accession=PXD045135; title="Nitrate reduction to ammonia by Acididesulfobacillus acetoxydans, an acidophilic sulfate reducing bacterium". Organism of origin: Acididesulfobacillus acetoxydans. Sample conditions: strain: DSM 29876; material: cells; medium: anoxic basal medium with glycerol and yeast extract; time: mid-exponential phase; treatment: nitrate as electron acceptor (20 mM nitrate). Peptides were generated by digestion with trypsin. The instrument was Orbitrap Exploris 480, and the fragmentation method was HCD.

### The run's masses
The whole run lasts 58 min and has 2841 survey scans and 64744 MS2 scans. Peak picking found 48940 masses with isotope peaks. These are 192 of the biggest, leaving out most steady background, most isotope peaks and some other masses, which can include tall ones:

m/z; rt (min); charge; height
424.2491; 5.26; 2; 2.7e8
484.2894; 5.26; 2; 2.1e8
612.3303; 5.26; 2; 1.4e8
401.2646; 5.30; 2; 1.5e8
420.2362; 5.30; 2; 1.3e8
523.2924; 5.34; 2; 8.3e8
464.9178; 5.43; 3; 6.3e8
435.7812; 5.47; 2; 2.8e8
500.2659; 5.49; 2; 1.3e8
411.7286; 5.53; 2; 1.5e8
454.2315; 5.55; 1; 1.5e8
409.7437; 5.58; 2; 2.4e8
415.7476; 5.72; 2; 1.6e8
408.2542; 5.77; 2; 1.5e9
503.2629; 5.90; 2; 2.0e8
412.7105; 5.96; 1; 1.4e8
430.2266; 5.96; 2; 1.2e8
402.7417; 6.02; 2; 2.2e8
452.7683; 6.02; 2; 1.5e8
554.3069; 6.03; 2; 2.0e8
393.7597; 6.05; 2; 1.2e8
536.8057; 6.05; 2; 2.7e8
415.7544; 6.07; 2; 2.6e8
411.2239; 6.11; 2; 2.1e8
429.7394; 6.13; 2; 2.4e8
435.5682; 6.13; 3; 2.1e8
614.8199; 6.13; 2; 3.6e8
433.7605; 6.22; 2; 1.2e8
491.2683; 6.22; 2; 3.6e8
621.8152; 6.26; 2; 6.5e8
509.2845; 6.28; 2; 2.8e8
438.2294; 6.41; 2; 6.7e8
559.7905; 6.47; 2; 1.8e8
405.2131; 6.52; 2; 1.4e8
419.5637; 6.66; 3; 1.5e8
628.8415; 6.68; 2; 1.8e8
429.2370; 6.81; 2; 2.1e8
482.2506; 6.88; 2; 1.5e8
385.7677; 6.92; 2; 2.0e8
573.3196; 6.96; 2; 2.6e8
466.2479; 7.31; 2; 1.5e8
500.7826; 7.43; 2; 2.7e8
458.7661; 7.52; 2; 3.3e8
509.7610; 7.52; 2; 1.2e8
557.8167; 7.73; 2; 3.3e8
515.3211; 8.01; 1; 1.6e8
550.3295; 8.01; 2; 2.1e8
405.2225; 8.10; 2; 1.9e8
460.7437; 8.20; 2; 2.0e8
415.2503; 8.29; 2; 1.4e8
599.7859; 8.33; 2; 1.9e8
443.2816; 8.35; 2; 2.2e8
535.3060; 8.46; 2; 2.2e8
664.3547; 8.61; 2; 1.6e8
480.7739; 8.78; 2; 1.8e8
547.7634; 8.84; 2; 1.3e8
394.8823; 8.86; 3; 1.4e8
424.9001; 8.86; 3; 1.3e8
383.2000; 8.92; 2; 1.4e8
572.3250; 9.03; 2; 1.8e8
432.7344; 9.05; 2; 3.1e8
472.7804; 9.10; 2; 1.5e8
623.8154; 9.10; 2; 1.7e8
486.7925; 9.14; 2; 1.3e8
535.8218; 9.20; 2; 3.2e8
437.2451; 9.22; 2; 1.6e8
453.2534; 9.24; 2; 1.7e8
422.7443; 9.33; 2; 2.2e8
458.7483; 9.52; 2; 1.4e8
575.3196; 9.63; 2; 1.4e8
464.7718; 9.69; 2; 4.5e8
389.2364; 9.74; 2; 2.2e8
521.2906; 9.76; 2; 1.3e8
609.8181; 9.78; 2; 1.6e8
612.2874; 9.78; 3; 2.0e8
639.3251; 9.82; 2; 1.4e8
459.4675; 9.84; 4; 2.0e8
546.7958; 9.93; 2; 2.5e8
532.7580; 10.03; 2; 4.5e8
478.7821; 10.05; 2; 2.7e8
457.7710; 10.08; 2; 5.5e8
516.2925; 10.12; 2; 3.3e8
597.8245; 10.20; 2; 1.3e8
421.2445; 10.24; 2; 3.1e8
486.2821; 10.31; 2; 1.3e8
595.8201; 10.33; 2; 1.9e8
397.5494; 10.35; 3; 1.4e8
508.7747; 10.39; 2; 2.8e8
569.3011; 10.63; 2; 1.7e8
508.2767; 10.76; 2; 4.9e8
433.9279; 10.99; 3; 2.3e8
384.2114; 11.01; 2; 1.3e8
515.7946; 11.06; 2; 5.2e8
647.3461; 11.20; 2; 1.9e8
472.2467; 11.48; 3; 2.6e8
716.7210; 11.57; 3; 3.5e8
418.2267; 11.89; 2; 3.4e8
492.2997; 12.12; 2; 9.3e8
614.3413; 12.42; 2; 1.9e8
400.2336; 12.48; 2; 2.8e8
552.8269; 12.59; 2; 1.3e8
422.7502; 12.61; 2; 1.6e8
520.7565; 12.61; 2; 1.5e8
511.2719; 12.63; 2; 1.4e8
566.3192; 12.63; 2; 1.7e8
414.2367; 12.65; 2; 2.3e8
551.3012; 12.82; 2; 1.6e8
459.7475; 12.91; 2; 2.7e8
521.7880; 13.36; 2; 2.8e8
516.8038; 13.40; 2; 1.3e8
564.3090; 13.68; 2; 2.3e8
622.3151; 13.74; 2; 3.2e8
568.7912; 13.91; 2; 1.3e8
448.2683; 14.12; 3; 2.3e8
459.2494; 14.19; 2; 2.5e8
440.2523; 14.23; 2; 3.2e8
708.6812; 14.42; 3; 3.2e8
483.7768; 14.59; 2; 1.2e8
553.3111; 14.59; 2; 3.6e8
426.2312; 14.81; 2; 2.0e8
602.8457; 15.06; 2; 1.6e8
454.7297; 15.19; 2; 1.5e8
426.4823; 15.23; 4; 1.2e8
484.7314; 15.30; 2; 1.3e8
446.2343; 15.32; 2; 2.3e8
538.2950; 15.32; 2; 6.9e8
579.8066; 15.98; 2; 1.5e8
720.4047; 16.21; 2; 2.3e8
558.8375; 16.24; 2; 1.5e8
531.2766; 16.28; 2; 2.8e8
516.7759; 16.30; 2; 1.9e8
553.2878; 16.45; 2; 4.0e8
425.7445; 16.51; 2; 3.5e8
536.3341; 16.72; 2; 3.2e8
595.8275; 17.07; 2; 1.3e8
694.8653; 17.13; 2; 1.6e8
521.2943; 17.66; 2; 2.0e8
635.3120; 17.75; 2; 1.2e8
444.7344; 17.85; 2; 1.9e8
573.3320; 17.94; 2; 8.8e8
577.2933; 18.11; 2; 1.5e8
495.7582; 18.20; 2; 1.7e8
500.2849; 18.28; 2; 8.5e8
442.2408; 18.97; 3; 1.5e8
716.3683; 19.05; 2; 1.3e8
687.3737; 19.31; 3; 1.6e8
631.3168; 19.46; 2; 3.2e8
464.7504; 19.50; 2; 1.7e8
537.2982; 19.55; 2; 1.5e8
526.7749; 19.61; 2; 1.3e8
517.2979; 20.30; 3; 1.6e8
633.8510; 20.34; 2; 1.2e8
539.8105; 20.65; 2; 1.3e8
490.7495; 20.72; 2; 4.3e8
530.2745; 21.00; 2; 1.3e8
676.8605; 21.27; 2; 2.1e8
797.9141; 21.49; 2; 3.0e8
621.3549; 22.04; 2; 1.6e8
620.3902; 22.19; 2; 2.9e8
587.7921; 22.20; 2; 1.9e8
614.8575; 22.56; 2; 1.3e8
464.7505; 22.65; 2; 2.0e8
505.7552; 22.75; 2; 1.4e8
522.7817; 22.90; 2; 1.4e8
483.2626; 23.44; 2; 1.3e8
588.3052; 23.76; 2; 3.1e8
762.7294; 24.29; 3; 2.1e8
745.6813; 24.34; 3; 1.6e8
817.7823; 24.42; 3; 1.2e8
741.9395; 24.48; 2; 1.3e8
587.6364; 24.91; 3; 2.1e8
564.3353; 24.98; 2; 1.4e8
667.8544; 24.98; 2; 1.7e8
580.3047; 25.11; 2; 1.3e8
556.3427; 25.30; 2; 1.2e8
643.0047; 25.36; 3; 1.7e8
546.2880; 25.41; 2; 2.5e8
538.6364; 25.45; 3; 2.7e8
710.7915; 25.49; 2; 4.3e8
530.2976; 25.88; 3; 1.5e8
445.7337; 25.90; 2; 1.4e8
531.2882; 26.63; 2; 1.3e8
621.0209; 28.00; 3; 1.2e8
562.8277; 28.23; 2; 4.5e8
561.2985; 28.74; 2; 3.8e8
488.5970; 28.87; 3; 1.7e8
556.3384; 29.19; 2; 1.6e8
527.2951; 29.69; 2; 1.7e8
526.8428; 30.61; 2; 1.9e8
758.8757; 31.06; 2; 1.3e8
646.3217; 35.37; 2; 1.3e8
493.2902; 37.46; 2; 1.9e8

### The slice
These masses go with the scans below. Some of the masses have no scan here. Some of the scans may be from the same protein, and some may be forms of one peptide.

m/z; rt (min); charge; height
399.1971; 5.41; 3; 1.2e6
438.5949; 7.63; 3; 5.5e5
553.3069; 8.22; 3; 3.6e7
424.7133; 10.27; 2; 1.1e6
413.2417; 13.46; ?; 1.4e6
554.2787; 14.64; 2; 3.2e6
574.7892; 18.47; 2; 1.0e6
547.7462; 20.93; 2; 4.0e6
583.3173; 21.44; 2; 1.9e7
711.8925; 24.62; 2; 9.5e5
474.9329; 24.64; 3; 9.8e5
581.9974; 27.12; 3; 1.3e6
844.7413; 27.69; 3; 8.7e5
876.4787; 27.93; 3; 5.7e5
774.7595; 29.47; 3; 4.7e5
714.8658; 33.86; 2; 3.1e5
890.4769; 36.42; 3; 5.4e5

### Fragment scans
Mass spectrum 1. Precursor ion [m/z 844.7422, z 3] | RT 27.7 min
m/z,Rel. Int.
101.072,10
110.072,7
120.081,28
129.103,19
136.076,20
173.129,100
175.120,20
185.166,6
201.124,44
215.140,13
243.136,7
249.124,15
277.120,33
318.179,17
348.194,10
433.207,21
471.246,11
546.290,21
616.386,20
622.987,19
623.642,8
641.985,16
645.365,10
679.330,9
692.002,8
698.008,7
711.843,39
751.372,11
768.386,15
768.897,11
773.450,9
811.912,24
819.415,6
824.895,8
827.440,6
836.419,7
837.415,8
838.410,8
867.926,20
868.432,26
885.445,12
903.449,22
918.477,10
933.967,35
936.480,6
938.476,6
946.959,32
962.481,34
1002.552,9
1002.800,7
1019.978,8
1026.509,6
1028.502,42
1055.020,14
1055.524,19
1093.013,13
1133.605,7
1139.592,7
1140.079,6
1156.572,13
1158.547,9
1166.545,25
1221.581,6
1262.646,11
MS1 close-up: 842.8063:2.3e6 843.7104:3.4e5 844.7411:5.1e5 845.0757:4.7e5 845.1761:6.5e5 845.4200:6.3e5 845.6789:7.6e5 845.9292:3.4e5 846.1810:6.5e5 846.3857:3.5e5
Explained peaks: 101.072 [Q immonium], 120.081 [F immonium], 129.103 [y1-H2O+], 136.076 [Y immonium], 173.129 [a2+], 201.124 [b2+], 249.124 [internal FE-CO], 277.120 [internal FE], 318.179 [y3+], 348.194 [b3+], 433.207 [y4+], 546.290 [y5+], 645.365 [y6+], 751.372 [y13-NH3++], 773.450 [y7+], 867.926 [y15++], 868.432 [y15++ 13C], 903.449 [y16++], 946.959 [y17++], 1019.978 [y18-NH3++], 1028.502 [y18++], 1093.013 [y19++], 1133.605 [y10+], 1166.545 [y20++], 1262.646 [y11+]
Likeliest peptide: TVFEYSASEQQEMTQKVLDNGK (0.99)
Another precursor seems to contribute: ELIDAGHTVYGLGQGPFSLGTHADNVPQRGDR (4+, m/z 845.18): 175.120 [y1+], 243.136 [b2+], 471.246 [b4+], 837.415 [b8+], 936.480 [b9+], 1156.572 [b11+]

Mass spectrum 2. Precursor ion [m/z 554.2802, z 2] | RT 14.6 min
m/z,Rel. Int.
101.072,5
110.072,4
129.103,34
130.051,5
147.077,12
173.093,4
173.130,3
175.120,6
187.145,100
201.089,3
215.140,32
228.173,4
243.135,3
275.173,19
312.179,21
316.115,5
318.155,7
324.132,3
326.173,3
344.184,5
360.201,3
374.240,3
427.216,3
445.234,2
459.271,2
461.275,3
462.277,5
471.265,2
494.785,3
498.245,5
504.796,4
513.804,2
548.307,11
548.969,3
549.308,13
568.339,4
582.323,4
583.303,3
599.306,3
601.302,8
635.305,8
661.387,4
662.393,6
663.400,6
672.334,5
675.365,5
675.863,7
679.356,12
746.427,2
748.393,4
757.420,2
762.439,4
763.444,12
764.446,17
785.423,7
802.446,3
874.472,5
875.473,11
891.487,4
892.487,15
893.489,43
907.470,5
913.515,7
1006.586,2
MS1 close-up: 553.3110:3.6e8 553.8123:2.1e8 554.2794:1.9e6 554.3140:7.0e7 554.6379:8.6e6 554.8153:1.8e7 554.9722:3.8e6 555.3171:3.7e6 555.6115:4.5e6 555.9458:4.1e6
Explained peaks: 173.093 [a2+], 175.120 [y1+], 201.089 [b2+], 316.115 [b3+], 360.201 [y4+], 445.234 [y9-H2O++], 459.271 [y5+], 679.356 [y7+], 907.470 [y9+]
Likeliest peptide: AEDLGYVGGAR (0.90)
Another precursor seems to contribute: TLETLSSVKQ (2+, m/z 553.31): 147.077 [y1+], 215.140 [b2+], 275.173 [y2+], 344.184 [b3+], 374.240 [y3+], 461.275 [y4+], 548.307 [y5+], 762.439 [y7+], 891.487 [y8+]

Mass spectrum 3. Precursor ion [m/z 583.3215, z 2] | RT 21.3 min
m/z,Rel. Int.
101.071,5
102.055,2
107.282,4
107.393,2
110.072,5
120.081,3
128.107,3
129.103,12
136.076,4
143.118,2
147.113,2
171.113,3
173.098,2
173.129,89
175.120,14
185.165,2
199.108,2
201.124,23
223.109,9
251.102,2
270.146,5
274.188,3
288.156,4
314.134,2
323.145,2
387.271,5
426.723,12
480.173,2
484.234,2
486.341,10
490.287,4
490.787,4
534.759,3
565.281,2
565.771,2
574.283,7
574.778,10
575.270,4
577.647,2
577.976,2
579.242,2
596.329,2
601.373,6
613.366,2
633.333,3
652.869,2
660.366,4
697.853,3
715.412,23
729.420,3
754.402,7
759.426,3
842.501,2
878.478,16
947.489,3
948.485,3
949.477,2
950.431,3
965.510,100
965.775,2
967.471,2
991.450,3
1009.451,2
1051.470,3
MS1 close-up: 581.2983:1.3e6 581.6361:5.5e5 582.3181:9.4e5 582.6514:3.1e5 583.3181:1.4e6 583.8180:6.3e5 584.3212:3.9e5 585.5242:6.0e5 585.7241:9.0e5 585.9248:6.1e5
Explained peaks: 136.076 [Y immonium], 173.129 [a2+], 175.120 [y1+], 201.124 [b2+], 223.109 [internal SY-CO], 251.102 [internal SY], 270.146 [b3-H2O+], 274.188 [y2+], 288.156 [b3+], 387.271 [y3+], 480.173 [internal SYND], 486.341 [y4+], 601.373 [y5+], 715.412 [y6+], 878.478 [y7+], 948.485 [y8-NH3+], 965.510 [y8+]
Likeliest peptide: TVSYNDVLVR (0.99)

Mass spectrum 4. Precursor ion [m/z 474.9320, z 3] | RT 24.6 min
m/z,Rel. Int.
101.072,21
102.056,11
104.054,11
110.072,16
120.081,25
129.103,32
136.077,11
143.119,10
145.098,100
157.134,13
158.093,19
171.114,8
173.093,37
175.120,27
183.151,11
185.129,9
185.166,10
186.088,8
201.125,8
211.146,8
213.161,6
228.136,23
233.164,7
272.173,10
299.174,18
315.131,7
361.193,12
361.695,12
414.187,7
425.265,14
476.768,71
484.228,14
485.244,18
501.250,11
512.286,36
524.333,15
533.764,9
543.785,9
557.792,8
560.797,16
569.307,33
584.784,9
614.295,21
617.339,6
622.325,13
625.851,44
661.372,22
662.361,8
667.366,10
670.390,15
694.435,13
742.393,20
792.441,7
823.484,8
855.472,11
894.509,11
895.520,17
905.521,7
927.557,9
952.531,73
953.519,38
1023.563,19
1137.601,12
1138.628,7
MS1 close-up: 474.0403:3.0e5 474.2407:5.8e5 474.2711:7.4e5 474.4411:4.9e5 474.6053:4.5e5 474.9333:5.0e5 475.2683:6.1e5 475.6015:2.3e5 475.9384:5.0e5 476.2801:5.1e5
Explained peaks: 102.056 [E immonium], 120.081 [F immonium], 136.077 [Y immonium], 145.098 [a2+], 157.134 [internal AI-CO], 158.093 [y1-NH3+], 173.093 [b2+], 175.120 [y1+], 183.151 [internal PL-CO], 185.129 [internal AI], 186.088 [internal NA], 211.146 [internal PL], 228.136 [internal IN], 299.174 [internal AIN], 476.768 [y7++], 512.286 [y8++], 560.797 [y9-NH3++], 569.307 [y9++], 614.295 [y4+], 617.339 [y10-NH3++], 625.851 [y10++], 661.372 [y11++], 742.393 [y5+], 855.472 [y6+], 952.531 [y7+], 1023.563 [y8+], 1137.601 [y9+]
Likeliest peptide: TAINAPLKEYFR (0.99)
Another precursor seems to contribute: VGEQIAEAVVLHR (3+, m/z 474.27): 425.265 [y3+], 524.333 [y4+], 694.435 [y6+], 823.484 [y7+]

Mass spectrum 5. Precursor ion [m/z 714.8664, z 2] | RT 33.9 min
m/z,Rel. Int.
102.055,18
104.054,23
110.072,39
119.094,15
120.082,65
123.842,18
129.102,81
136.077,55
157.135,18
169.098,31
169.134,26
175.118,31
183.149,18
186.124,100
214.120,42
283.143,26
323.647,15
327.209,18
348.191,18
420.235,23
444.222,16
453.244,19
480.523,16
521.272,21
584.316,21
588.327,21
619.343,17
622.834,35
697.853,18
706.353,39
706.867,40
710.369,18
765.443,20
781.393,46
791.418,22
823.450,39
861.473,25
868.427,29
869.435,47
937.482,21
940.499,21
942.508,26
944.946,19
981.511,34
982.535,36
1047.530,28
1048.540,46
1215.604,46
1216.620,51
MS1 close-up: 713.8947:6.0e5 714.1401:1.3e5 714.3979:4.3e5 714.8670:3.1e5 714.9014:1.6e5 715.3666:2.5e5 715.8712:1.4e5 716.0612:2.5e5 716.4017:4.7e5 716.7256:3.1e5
Explained peaks: 120.082 [F immonium], 129.102 [y1-H2O+], 136.077 [Y immonium], 186.124 [a2+], 214.120 [b2+], 283.143 [b3-H2O+], 521.272 [y4+], 706.353 [prec-NH3++], 781.393 [y6+], 868.427 [y7+], 981.511 [y8+], 1215.604 [y10+]
Likeliest peptide: NVSFLSPYTWSK (0.90)

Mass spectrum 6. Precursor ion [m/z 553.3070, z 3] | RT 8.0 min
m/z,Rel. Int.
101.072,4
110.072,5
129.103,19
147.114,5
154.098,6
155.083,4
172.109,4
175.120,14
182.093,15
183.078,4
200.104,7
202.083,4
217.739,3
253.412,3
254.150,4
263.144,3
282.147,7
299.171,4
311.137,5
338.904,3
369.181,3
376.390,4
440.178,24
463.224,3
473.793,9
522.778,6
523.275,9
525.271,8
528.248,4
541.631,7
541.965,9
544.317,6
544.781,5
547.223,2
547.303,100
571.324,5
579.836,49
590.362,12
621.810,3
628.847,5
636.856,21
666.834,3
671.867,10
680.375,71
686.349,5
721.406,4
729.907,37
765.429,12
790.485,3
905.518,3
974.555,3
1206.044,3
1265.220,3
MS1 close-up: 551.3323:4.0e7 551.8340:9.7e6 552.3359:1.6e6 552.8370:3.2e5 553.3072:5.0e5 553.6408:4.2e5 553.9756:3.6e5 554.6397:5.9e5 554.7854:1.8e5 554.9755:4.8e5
Explained peaks: 101.072 [a1+], 172.109 [a2+], 175.120 [y1+], 182.093 [b2-H2O+], 183.078 [b2-NH3+], 200.104 [b2+], 202.083 [internal SN], 282.147 [b3-NH3+], 299.171 [b3+], 369.181 [b4-NH3+], 473.793 [y8++], 547.303 [prec-H2O+++], 571.324 [y10-NH3++], 579.836 [y10++], 590.362 [y5+], 621.810 [b12++], 636.856 [y11++], 671.867 [y12-NH3++], 680.375 [y12++], 729.907 [y13++], 765.429 [y14++], 790.485 [y7+]
Likeliest peptide: QAVSNPDRTVSSIKR (0.99)

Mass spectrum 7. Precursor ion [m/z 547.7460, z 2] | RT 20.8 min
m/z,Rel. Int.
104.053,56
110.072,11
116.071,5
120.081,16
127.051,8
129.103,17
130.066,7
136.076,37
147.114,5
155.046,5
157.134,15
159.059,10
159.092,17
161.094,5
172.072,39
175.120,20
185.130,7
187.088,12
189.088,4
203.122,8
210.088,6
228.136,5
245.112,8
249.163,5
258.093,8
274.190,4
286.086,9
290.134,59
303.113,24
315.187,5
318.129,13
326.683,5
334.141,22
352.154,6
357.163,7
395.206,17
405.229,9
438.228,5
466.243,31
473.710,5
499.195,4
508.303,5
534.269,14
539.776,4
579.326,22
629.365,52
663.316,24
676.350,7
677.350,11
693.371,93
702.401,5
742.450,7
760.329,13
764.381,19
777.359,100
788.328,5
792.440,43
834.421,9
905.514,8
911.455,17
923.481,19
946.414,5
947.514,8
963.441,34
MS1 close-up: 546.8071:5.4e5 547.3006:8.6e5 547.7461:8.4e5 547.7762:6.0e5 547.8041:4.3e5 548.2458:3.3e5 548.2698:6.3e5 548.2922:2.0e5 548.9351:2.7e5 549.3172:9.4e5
Explained peaks: 104.053 [M immonium], 159.092 [W immonium], 175.120 [y1+], 274.190 [y2+], 290.134 [a2+], 318.129 [b2+], 405.229 [y3+], 473.710 [y7-NH3++], 534.269 [y4+], 663.316 [y5+], 760.329 [y6-NH3+], 777.359 [y6+], 946.414 [y7-NH3+], 963.441 [y7+]
Likeliest peptide: MWNEEMVR (0.99)
Another precursor seems to contribute: GNMVNLAGYR (2+, m/z 547.78): 172.072 [b2+], 303.113 [b3+], 395.206 [y3+], 466.243 [y4+], 579.326 [y5+], 693.371 [y6+], 792.440 [y7+], 923.481 [y8+]

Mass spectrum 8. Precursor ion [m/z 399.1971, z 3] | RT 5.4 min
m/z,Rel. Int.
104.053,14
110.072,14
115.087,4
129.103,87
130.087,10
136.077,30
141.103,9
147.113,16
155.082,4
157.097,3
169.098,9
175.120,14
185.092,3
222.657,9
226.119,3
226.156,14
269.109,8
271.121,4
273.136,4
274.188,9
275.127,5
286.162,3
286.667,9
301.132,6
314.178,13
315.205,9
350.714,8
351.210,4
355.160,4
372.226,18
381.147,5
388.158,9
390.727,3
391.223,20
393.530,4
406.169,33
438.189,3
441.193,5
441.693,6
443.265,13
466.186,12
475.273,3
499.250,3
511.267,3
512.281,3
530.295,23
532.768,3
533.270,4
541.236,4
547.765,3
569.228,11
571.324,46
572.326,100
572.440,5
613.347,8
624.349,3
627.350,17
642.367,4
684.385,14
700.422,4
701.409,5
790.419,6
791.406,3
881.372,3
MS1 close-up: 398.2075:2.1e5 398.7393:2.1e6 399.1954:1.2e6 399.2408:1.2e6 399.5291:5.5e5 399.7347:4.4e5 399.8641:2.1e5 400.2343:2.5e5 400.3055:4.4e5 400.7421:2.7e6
Explained peaks: 104.053 [M immonium], 110.072 [H immonium], 129.103 [y1-H2O+], 130.087 [y1-NH3+], 136.077 [Y immonium], 147.113 [y1+], 226.119 [internal AGP], 269.109 [b2+], 314.178 [y7++], 315.205 [y3+], 372.226 [y4+], 388.158 [b3-H2O+], 406.169 [b3+], 438.189 [internal HHY], 441.193 [b8++], 441.693 [b8++ 13C], 443.265 [y5+], 512.281 [y6-H2O+], 530.295 [y6+], 532.768 [y10++], 533.270 [y10++ 13C], 541.236 [a4+], 569.228 [b4+], 627.350 [y7+], 790.419 [y8+], 881.372 [b8+]
Likeliest peptide: MHHYPSAGPAK (0.99)

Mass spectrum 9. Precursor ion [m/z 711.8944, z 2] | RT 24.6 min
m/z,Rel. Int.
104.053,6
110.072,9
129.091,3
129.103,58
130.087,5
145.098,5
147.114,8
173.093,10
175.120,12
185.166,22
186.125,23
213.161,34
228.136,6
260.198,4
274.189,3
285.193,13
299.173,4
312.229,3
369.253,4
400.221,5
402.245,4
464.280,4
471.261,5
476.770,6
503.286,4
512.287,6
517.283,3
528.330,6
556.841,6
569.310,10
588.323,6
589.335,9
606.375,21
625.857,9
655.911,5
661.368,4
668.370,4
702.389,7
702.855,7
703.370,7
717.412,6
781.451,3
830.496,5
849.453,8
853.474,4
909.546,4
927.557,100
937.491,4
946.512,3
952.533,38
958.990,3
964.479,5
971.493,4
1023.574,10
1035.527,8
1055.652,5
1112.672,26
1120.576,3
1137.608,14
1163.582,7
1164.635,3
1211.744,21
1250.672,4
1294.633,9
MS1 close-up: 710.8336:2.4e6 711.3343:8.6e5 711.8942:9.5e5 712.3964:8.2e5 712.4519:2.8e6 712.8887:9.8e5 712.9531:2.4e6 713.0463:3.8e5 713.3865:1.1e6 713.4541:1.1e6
Same neutral mass as scan 4, at another charge and at about the same time. The peaks in common include that scan's y7+, y7++, y8+, y8++, y9+, y9++, y10++ and y11++.
Explained peaks: 145.098 [a2+], 173.093 [b2+], 175.120 [y1+], 299.173 [internal AIN], 400.221 [b4+], 471.261 [b5+], 476.770 [y7++], 503.286 [y8-H2O++], 512.287 [y8++], 569.310 [y9++], 625.857 [y10++], 661.368 [y11++], 703.370 [prec-NH3++], 952.533 [y7+], 1023.574 [y8+], 1120.576 [y9-NH3+], 1137.608 [y9+]
Likeliest peptide: TAINAPLKEYFR (0.99)
Another precursor seems to contribute: LVVGKPLTLDQLK (2+, m/z 712.45): 147.114 [y1+], 213.161 [b2+], 260.198 [y2+], 312.229 [b3+], 369.253 [b4+], 927.557 [y8+], 1055.652 [y9+], 1112.672 [y10+], 1211.744 [y11+]

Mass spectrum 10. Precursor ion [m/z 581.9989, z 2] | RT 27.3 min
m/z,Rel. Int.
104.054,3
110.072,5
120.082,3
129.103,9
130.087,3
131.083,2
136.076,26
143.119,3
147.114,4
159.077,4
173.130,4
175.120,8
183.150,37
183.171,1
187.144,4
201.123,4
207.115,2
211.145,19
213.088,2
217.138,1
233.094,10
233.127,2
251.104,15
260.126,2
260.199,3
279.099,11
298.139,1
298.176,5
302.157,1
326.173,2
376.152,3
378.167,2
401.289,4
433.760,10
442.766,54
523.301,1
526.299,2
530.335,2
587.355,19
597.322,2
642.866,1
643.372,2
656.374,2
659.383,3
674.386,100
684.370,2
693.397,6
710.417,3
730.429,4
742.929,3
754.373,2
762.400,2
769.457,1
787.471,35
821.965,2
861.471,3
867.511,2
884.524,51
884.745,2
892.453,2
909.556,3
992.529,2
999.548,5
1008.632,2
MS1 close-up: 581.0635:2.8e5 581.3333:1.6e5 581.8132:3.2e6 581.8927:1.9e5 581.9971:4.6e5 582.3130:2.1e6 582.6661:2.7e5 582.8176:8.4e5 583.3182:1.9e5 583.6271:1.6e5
Explained peaks: none made
Likeliest peptide: none found
Some peaks fit a peptide that may have been co-isolated: YDPLSGELIR (2+, m/z 581.81): 175.120 [y1+], 279.099 [b2+], 376.152 [b3+], 401.289 [y3+], 587.355 [y5+], 674.386 [y6+], 787.471 [y7+], 884.524 [y8+], 999.548 [y9+]

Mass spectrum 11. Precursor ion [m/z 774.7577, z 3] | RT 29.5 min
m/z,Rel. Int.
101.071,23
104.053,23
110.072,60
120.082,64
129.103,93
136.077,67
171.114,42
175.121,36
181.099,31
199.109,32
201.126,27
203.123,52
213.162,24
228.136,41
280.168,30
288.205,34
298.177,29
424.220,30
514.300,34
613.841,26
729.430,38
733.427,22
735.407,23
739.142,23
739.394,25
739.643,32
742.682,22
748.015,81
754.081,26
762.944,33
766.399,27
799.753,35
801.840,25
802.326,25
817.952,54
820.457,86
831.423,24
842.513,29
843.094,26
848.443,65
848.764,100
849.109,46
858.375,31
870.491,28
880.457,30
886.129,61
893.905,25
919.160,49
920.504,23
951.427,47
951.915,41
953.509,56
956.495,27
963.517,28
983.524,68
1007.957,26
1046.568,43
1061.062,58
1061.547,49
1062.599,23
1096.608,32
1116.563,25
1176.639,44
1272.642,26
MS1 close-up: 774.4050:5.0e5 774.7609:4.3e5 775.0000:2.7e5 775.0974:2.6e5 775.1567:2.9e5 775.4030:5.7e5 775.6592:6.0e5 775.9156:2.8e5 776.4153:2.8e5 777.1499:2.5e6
Explained peaks: none made
Likeliest peptide: unknown
Some peaks fit a peptide that may have been co-isolated: GSPTVLFFQSGHEVGQHLNGYISKPEIR (4+, m/z 775.16): 175.121 [y1+], 288.205 [y2+], 514.300 [y4+], 729.430 [y6+], 842.513 [y7+], 1062.599 [y9+], 1176.639 [y10+]

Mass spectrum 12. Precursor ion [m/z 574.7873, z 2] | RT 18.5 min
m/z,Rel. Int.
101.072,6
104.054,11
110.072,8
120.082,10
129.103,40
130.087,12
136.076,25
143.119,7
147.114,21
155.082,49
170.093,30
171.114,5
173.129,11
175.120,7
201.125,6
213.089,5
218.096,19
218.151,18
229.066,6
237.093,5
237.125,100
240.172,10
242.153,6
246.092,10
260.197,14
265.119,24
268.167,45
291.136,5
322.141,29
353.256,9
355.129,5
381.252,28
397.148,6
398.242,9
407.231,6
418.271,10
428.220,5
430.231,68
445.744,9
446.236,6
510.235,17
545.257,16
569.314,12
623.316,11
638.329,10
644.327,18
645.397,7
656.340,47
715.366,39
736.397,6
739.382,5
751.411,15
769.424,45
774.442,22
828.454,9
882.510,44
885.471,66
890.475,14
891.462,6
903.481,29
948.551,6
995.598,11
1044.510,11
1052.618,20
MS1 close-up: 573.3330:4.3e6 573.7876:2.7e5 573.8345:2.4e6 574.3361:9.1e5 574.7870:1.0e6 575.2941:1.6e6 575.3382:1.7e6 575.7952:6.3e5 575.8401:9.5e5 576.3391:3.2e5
Explained peaks: 104.054 [M immonium], 129.103 [y1-H2O+], 130.087 [y1-NH3+], 147.114 [y1+], 201.125 [y2-NH3+], 218.096 [a2+], 218.151 [y2+], 229.066 [b2-NH3+], 246.092 [b2+], 418.271 [y4+], 645.397 [y6+], 774.442 [y7+], 885.471 [y8-H2O+], 903.481 [y8+]
Likeliest peptide: NMEENLSLAK (0.99)

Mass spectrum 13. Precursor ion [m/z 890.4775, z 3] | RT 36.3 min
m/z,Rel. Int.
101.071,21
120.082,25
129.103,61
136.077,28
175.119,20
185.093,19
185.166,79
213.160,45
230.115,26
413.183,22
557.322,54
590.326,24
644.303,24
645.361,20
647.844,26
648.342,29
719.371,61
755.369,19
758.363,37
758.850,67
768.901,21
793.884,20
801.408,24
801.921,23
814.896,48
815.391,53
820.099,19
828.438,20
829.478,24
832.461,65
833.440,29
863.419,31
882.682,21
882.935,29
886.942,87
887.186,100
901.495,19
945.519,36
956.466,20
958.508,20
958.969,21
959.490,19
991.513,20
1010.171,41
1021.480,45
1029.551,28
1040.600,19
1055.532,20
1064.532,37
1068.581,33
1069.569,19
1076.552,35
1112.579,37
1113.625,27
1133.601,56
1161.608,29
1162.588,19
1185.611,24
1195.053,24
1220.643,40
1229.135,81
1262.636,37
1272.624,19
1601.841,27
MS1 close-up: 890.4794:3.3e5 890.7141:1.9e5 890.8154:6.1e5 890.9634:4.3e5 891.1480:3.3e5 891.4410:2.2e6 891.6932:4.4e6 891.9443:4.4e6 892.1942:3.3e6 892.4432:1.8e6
Explained peaks: 101.071 [Q immonium], 120.082 [F immonium], 175.119 [y1+], 185.166 [a2+], 213.160 [b2+], 590.326 [y5+], 647.844 [b11++], 648.342 [b11++ 13C], 719.371 [y6+], 768.901 [b13++], 801.408 [y14++], 832.461 [y7+], 945.519 [y8+], 1055.532 [y18++], 1068.581 [b9+], 1133.601 [y10+], 1185.611 [y20++], 1229.135 [y21++], 1262.636 [y11+], 1601.841 [y14+]
Likeliest peptide: IVSFLEKNHPEIEGMLLEVSQTR (0.99)

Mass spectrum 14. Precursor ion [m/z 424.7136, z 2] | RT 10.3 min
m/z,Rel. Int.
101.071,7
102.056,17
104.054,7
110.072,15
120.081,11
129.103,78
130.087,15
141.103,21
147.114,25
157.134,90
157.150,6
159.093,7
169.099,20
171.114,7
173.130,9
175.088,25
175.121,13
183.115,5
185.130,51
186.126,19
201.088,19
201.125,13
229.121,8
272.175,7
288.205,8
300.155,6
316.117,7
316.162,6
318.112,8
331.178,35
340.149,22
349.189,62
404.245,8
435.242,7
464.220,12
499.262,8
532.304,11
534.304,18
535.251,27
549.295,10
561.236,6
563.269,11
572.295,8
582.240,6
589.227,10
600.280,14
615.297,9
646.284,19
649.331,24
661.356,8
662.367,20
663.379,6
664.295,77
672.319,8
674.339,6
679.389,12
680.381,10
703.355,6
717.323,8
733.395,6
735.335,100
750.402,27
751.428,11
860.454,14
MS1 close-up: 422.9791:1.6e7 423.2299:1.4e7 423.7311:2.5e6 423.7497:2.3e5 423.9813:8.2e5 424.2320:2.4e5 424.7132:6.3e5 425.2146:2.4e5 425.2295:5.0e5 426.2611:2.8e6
Explained peaks: 102.056 [E immonium], 104.054 [M immonium], 129.103 [y1-H2O+], 130.087 [y1-NH3+], 147.114 [y1+], 157.134 [a2+], 185.130 [b2+], 535.251 [y5+], 646.284 [y6-H2O+], 664.295 [y6+], 717.323 [y7-H2O+], 735.335 [y7+]
Likeliest peptide: LAEMAEGK (0.75)

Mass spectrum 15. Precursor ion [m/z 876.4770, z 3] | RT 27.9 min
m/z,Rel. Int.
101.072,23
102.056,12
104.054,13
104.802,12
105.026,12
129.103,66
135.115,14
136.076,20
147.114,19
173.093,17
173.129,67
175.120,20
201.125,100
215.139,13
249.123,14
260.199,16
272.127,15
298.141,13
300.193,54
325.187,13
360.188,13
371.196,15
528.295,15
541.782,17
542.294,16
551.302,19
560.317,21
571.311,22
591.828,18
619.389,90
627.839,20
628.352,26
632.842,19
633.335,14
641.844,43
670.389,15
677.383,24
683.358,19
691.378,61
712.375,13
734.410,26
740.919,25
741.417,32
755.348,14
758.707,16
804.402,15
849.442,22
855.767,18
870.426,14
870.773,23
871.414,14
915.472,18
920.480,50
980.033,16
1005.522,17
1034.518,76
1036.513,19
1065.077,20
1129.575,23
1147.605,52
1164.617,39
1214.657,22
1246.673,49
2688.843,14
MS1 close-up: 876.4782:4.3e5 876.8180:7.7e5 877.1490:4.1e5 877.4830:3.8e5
Explained peaks: 102.056 [E immonium], 129.103 [y1-H2O+], 136.076 [Y immonium], 147.114 [y1+], 173.129 [a2+], 201.125 [b2+], 260.199 [y2+], 272.127 [internal AEA], 300.193 [b3+], 371.196 [internal VAEA], 551.302 [b11-H2O++], 560.317 [b11++], 571.311 [b6+], 619.389 [y5+], 632.842 [b12-H2O++], 633.335 [b12-NH3++], 641.844 [b12++], 670.389 [b7+], 683.358 [internal PHSYVV], 691.378 [b13++], 734.410 [y6+], 740.919 [b14++], 741.417 [b14++ 13C], 849.442 [y7+], 915.472 [y16++], 920.480 [y8+], 1034.518 [y9+], 1129.575 [y10-H2O+], 1147.605 [y10+], 1164.617 [y21++], 1246.673 [y11+]
Likeliest peptide: SLVAEAVKPHSYVVLNADDPYVLK (0.99)

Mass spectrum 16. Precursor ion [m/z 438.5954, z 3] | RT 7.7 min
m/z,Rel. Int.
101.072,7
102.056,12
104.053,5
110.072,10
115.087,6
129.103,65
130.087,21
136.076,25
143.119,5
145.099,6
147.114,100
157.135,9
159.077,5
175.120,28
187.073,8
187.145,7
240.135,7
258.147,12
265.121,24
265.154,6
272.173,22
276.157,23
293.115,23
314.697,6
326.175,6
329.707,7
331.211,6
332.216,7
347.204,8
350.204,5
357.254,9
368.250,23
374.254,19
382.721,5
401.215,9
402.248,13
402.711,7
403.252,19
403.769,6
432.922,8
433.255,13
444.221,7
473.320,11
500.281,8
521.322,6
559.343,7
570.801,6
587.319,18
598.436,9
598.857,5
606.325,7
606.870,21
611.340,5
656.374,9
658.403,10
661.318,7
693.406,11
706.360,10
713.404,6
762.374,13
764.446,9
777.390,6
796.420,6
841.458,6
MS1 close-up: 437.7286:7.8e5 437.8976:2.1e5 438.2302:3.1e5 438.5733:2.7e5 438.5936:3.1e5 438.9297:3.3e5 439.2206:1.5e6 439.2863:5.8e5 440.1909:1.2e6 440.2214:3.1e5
Explained peaks: 101.072 [Q immonium], 102.056 [E immonium], 159.077 [b2+], 175.120 [y1+], 329.707 [y6++], 374.254 [y3+], 432.922 [prec-NH3+++], 433.255 [prec-NH3+++ 13C], 444.221 [b4+], 473.320 [y4+], 606.870 [y11++], 656.374 [b6+], 658.403 [y6+], 713.404 [b7+], 841.458 [b8+]
Likeliest peptide: TGERLVGQVAKR (0.99)

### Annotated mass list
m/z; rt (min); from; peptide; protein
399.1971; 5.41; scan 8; MHHYPSAGPAK; Cyanophycin synthetase (A0A8S0XAI5)
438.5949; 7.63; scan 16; TGERLVGQVAKR; dnaK
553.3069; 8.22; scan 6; QAVSNPDRTVSSIKR; dnaK
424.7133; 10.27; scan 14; LAEMAEGK (uncertain); rsmG, if the peptide is right
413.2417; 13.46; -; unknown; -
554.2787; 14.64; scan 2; AEDLGYVGGAR; rsmG
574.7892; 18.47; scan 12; NMEENLSLAK; Bacterial regulatory proteins, tetR family (A0A8S0X5G6)
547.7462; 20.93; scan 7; MWNEEMVR; rsmG
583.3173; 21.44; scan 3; TVSYNDVLVR; Phosphate propanoyltransferase (A0A8S0WGY3)
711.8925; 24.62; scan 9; TAINAPLKEYFR; Bacterial regulatory proteins, tetR family (A0A8S0X5G6)
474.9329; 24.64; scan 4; TAINAPLKEYFR; Bacterial regulatory proteins, tetR family (A0A8S0X5G6)
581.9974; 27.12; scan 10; unknown; -
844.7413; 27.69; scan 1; TVFEYSASEQQEMTQKVLDNGK; Phosphate propanoyltransferase (A0A8S0WGY3)
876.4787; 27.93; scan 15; SLVAEAVKPHSYVVLNADDPYVLK; Cyanophycin synthetase (A0A8S0XAI5)
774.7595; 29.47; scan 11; unknown; -
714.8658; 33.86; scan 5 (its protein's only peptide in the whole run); NVSFLSPYTWSK; Pentapeptide repeat (A0A8S0WKW9) (rests on one peptide)
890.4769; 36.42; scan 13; IVSFLEKNHPEIEGMLLEVSQTR; Phosphate propanoyltransferase (A0A8S0WGY3)

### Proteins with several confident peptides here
- Scans 1, 3 and 13: 3 peptides of Phosphate propanoyltransferase (DEACI_1946, A0A8S0WGY3). These scans cover residues 167-176, 249-270 and 326-348 of its 411 residues.
- Scans 2 and 7: 2 peptides of Ribosomal RNA small subunit methyltransferase G (rsmG, A0A8S0Y1Q6). These scans cover residues 1-8 and 129-139 of its 239 residues. Scan 14 may belong here too.
- Scans 4, 9 and 12: 2 peptides of Bacterial regulatory proteins, tetR family (DEACI_1575, A0A8S0X5G6). These scans cover residues 96-105 and 120-131 of its 227 residues.
- Scans 6 and 16: 2 peptides of Chaperone protein DnaK (dnaK, A0A8S0WDN3). These scans cover residues 45-71 of its 615 residues.
- Scans 8 and 15: 2 peptides of Cyanophycin synthetase (DEACI_0520, A0A8S0XAI5). These scans cover residues 452-462 and 595-618 of its 881 residues.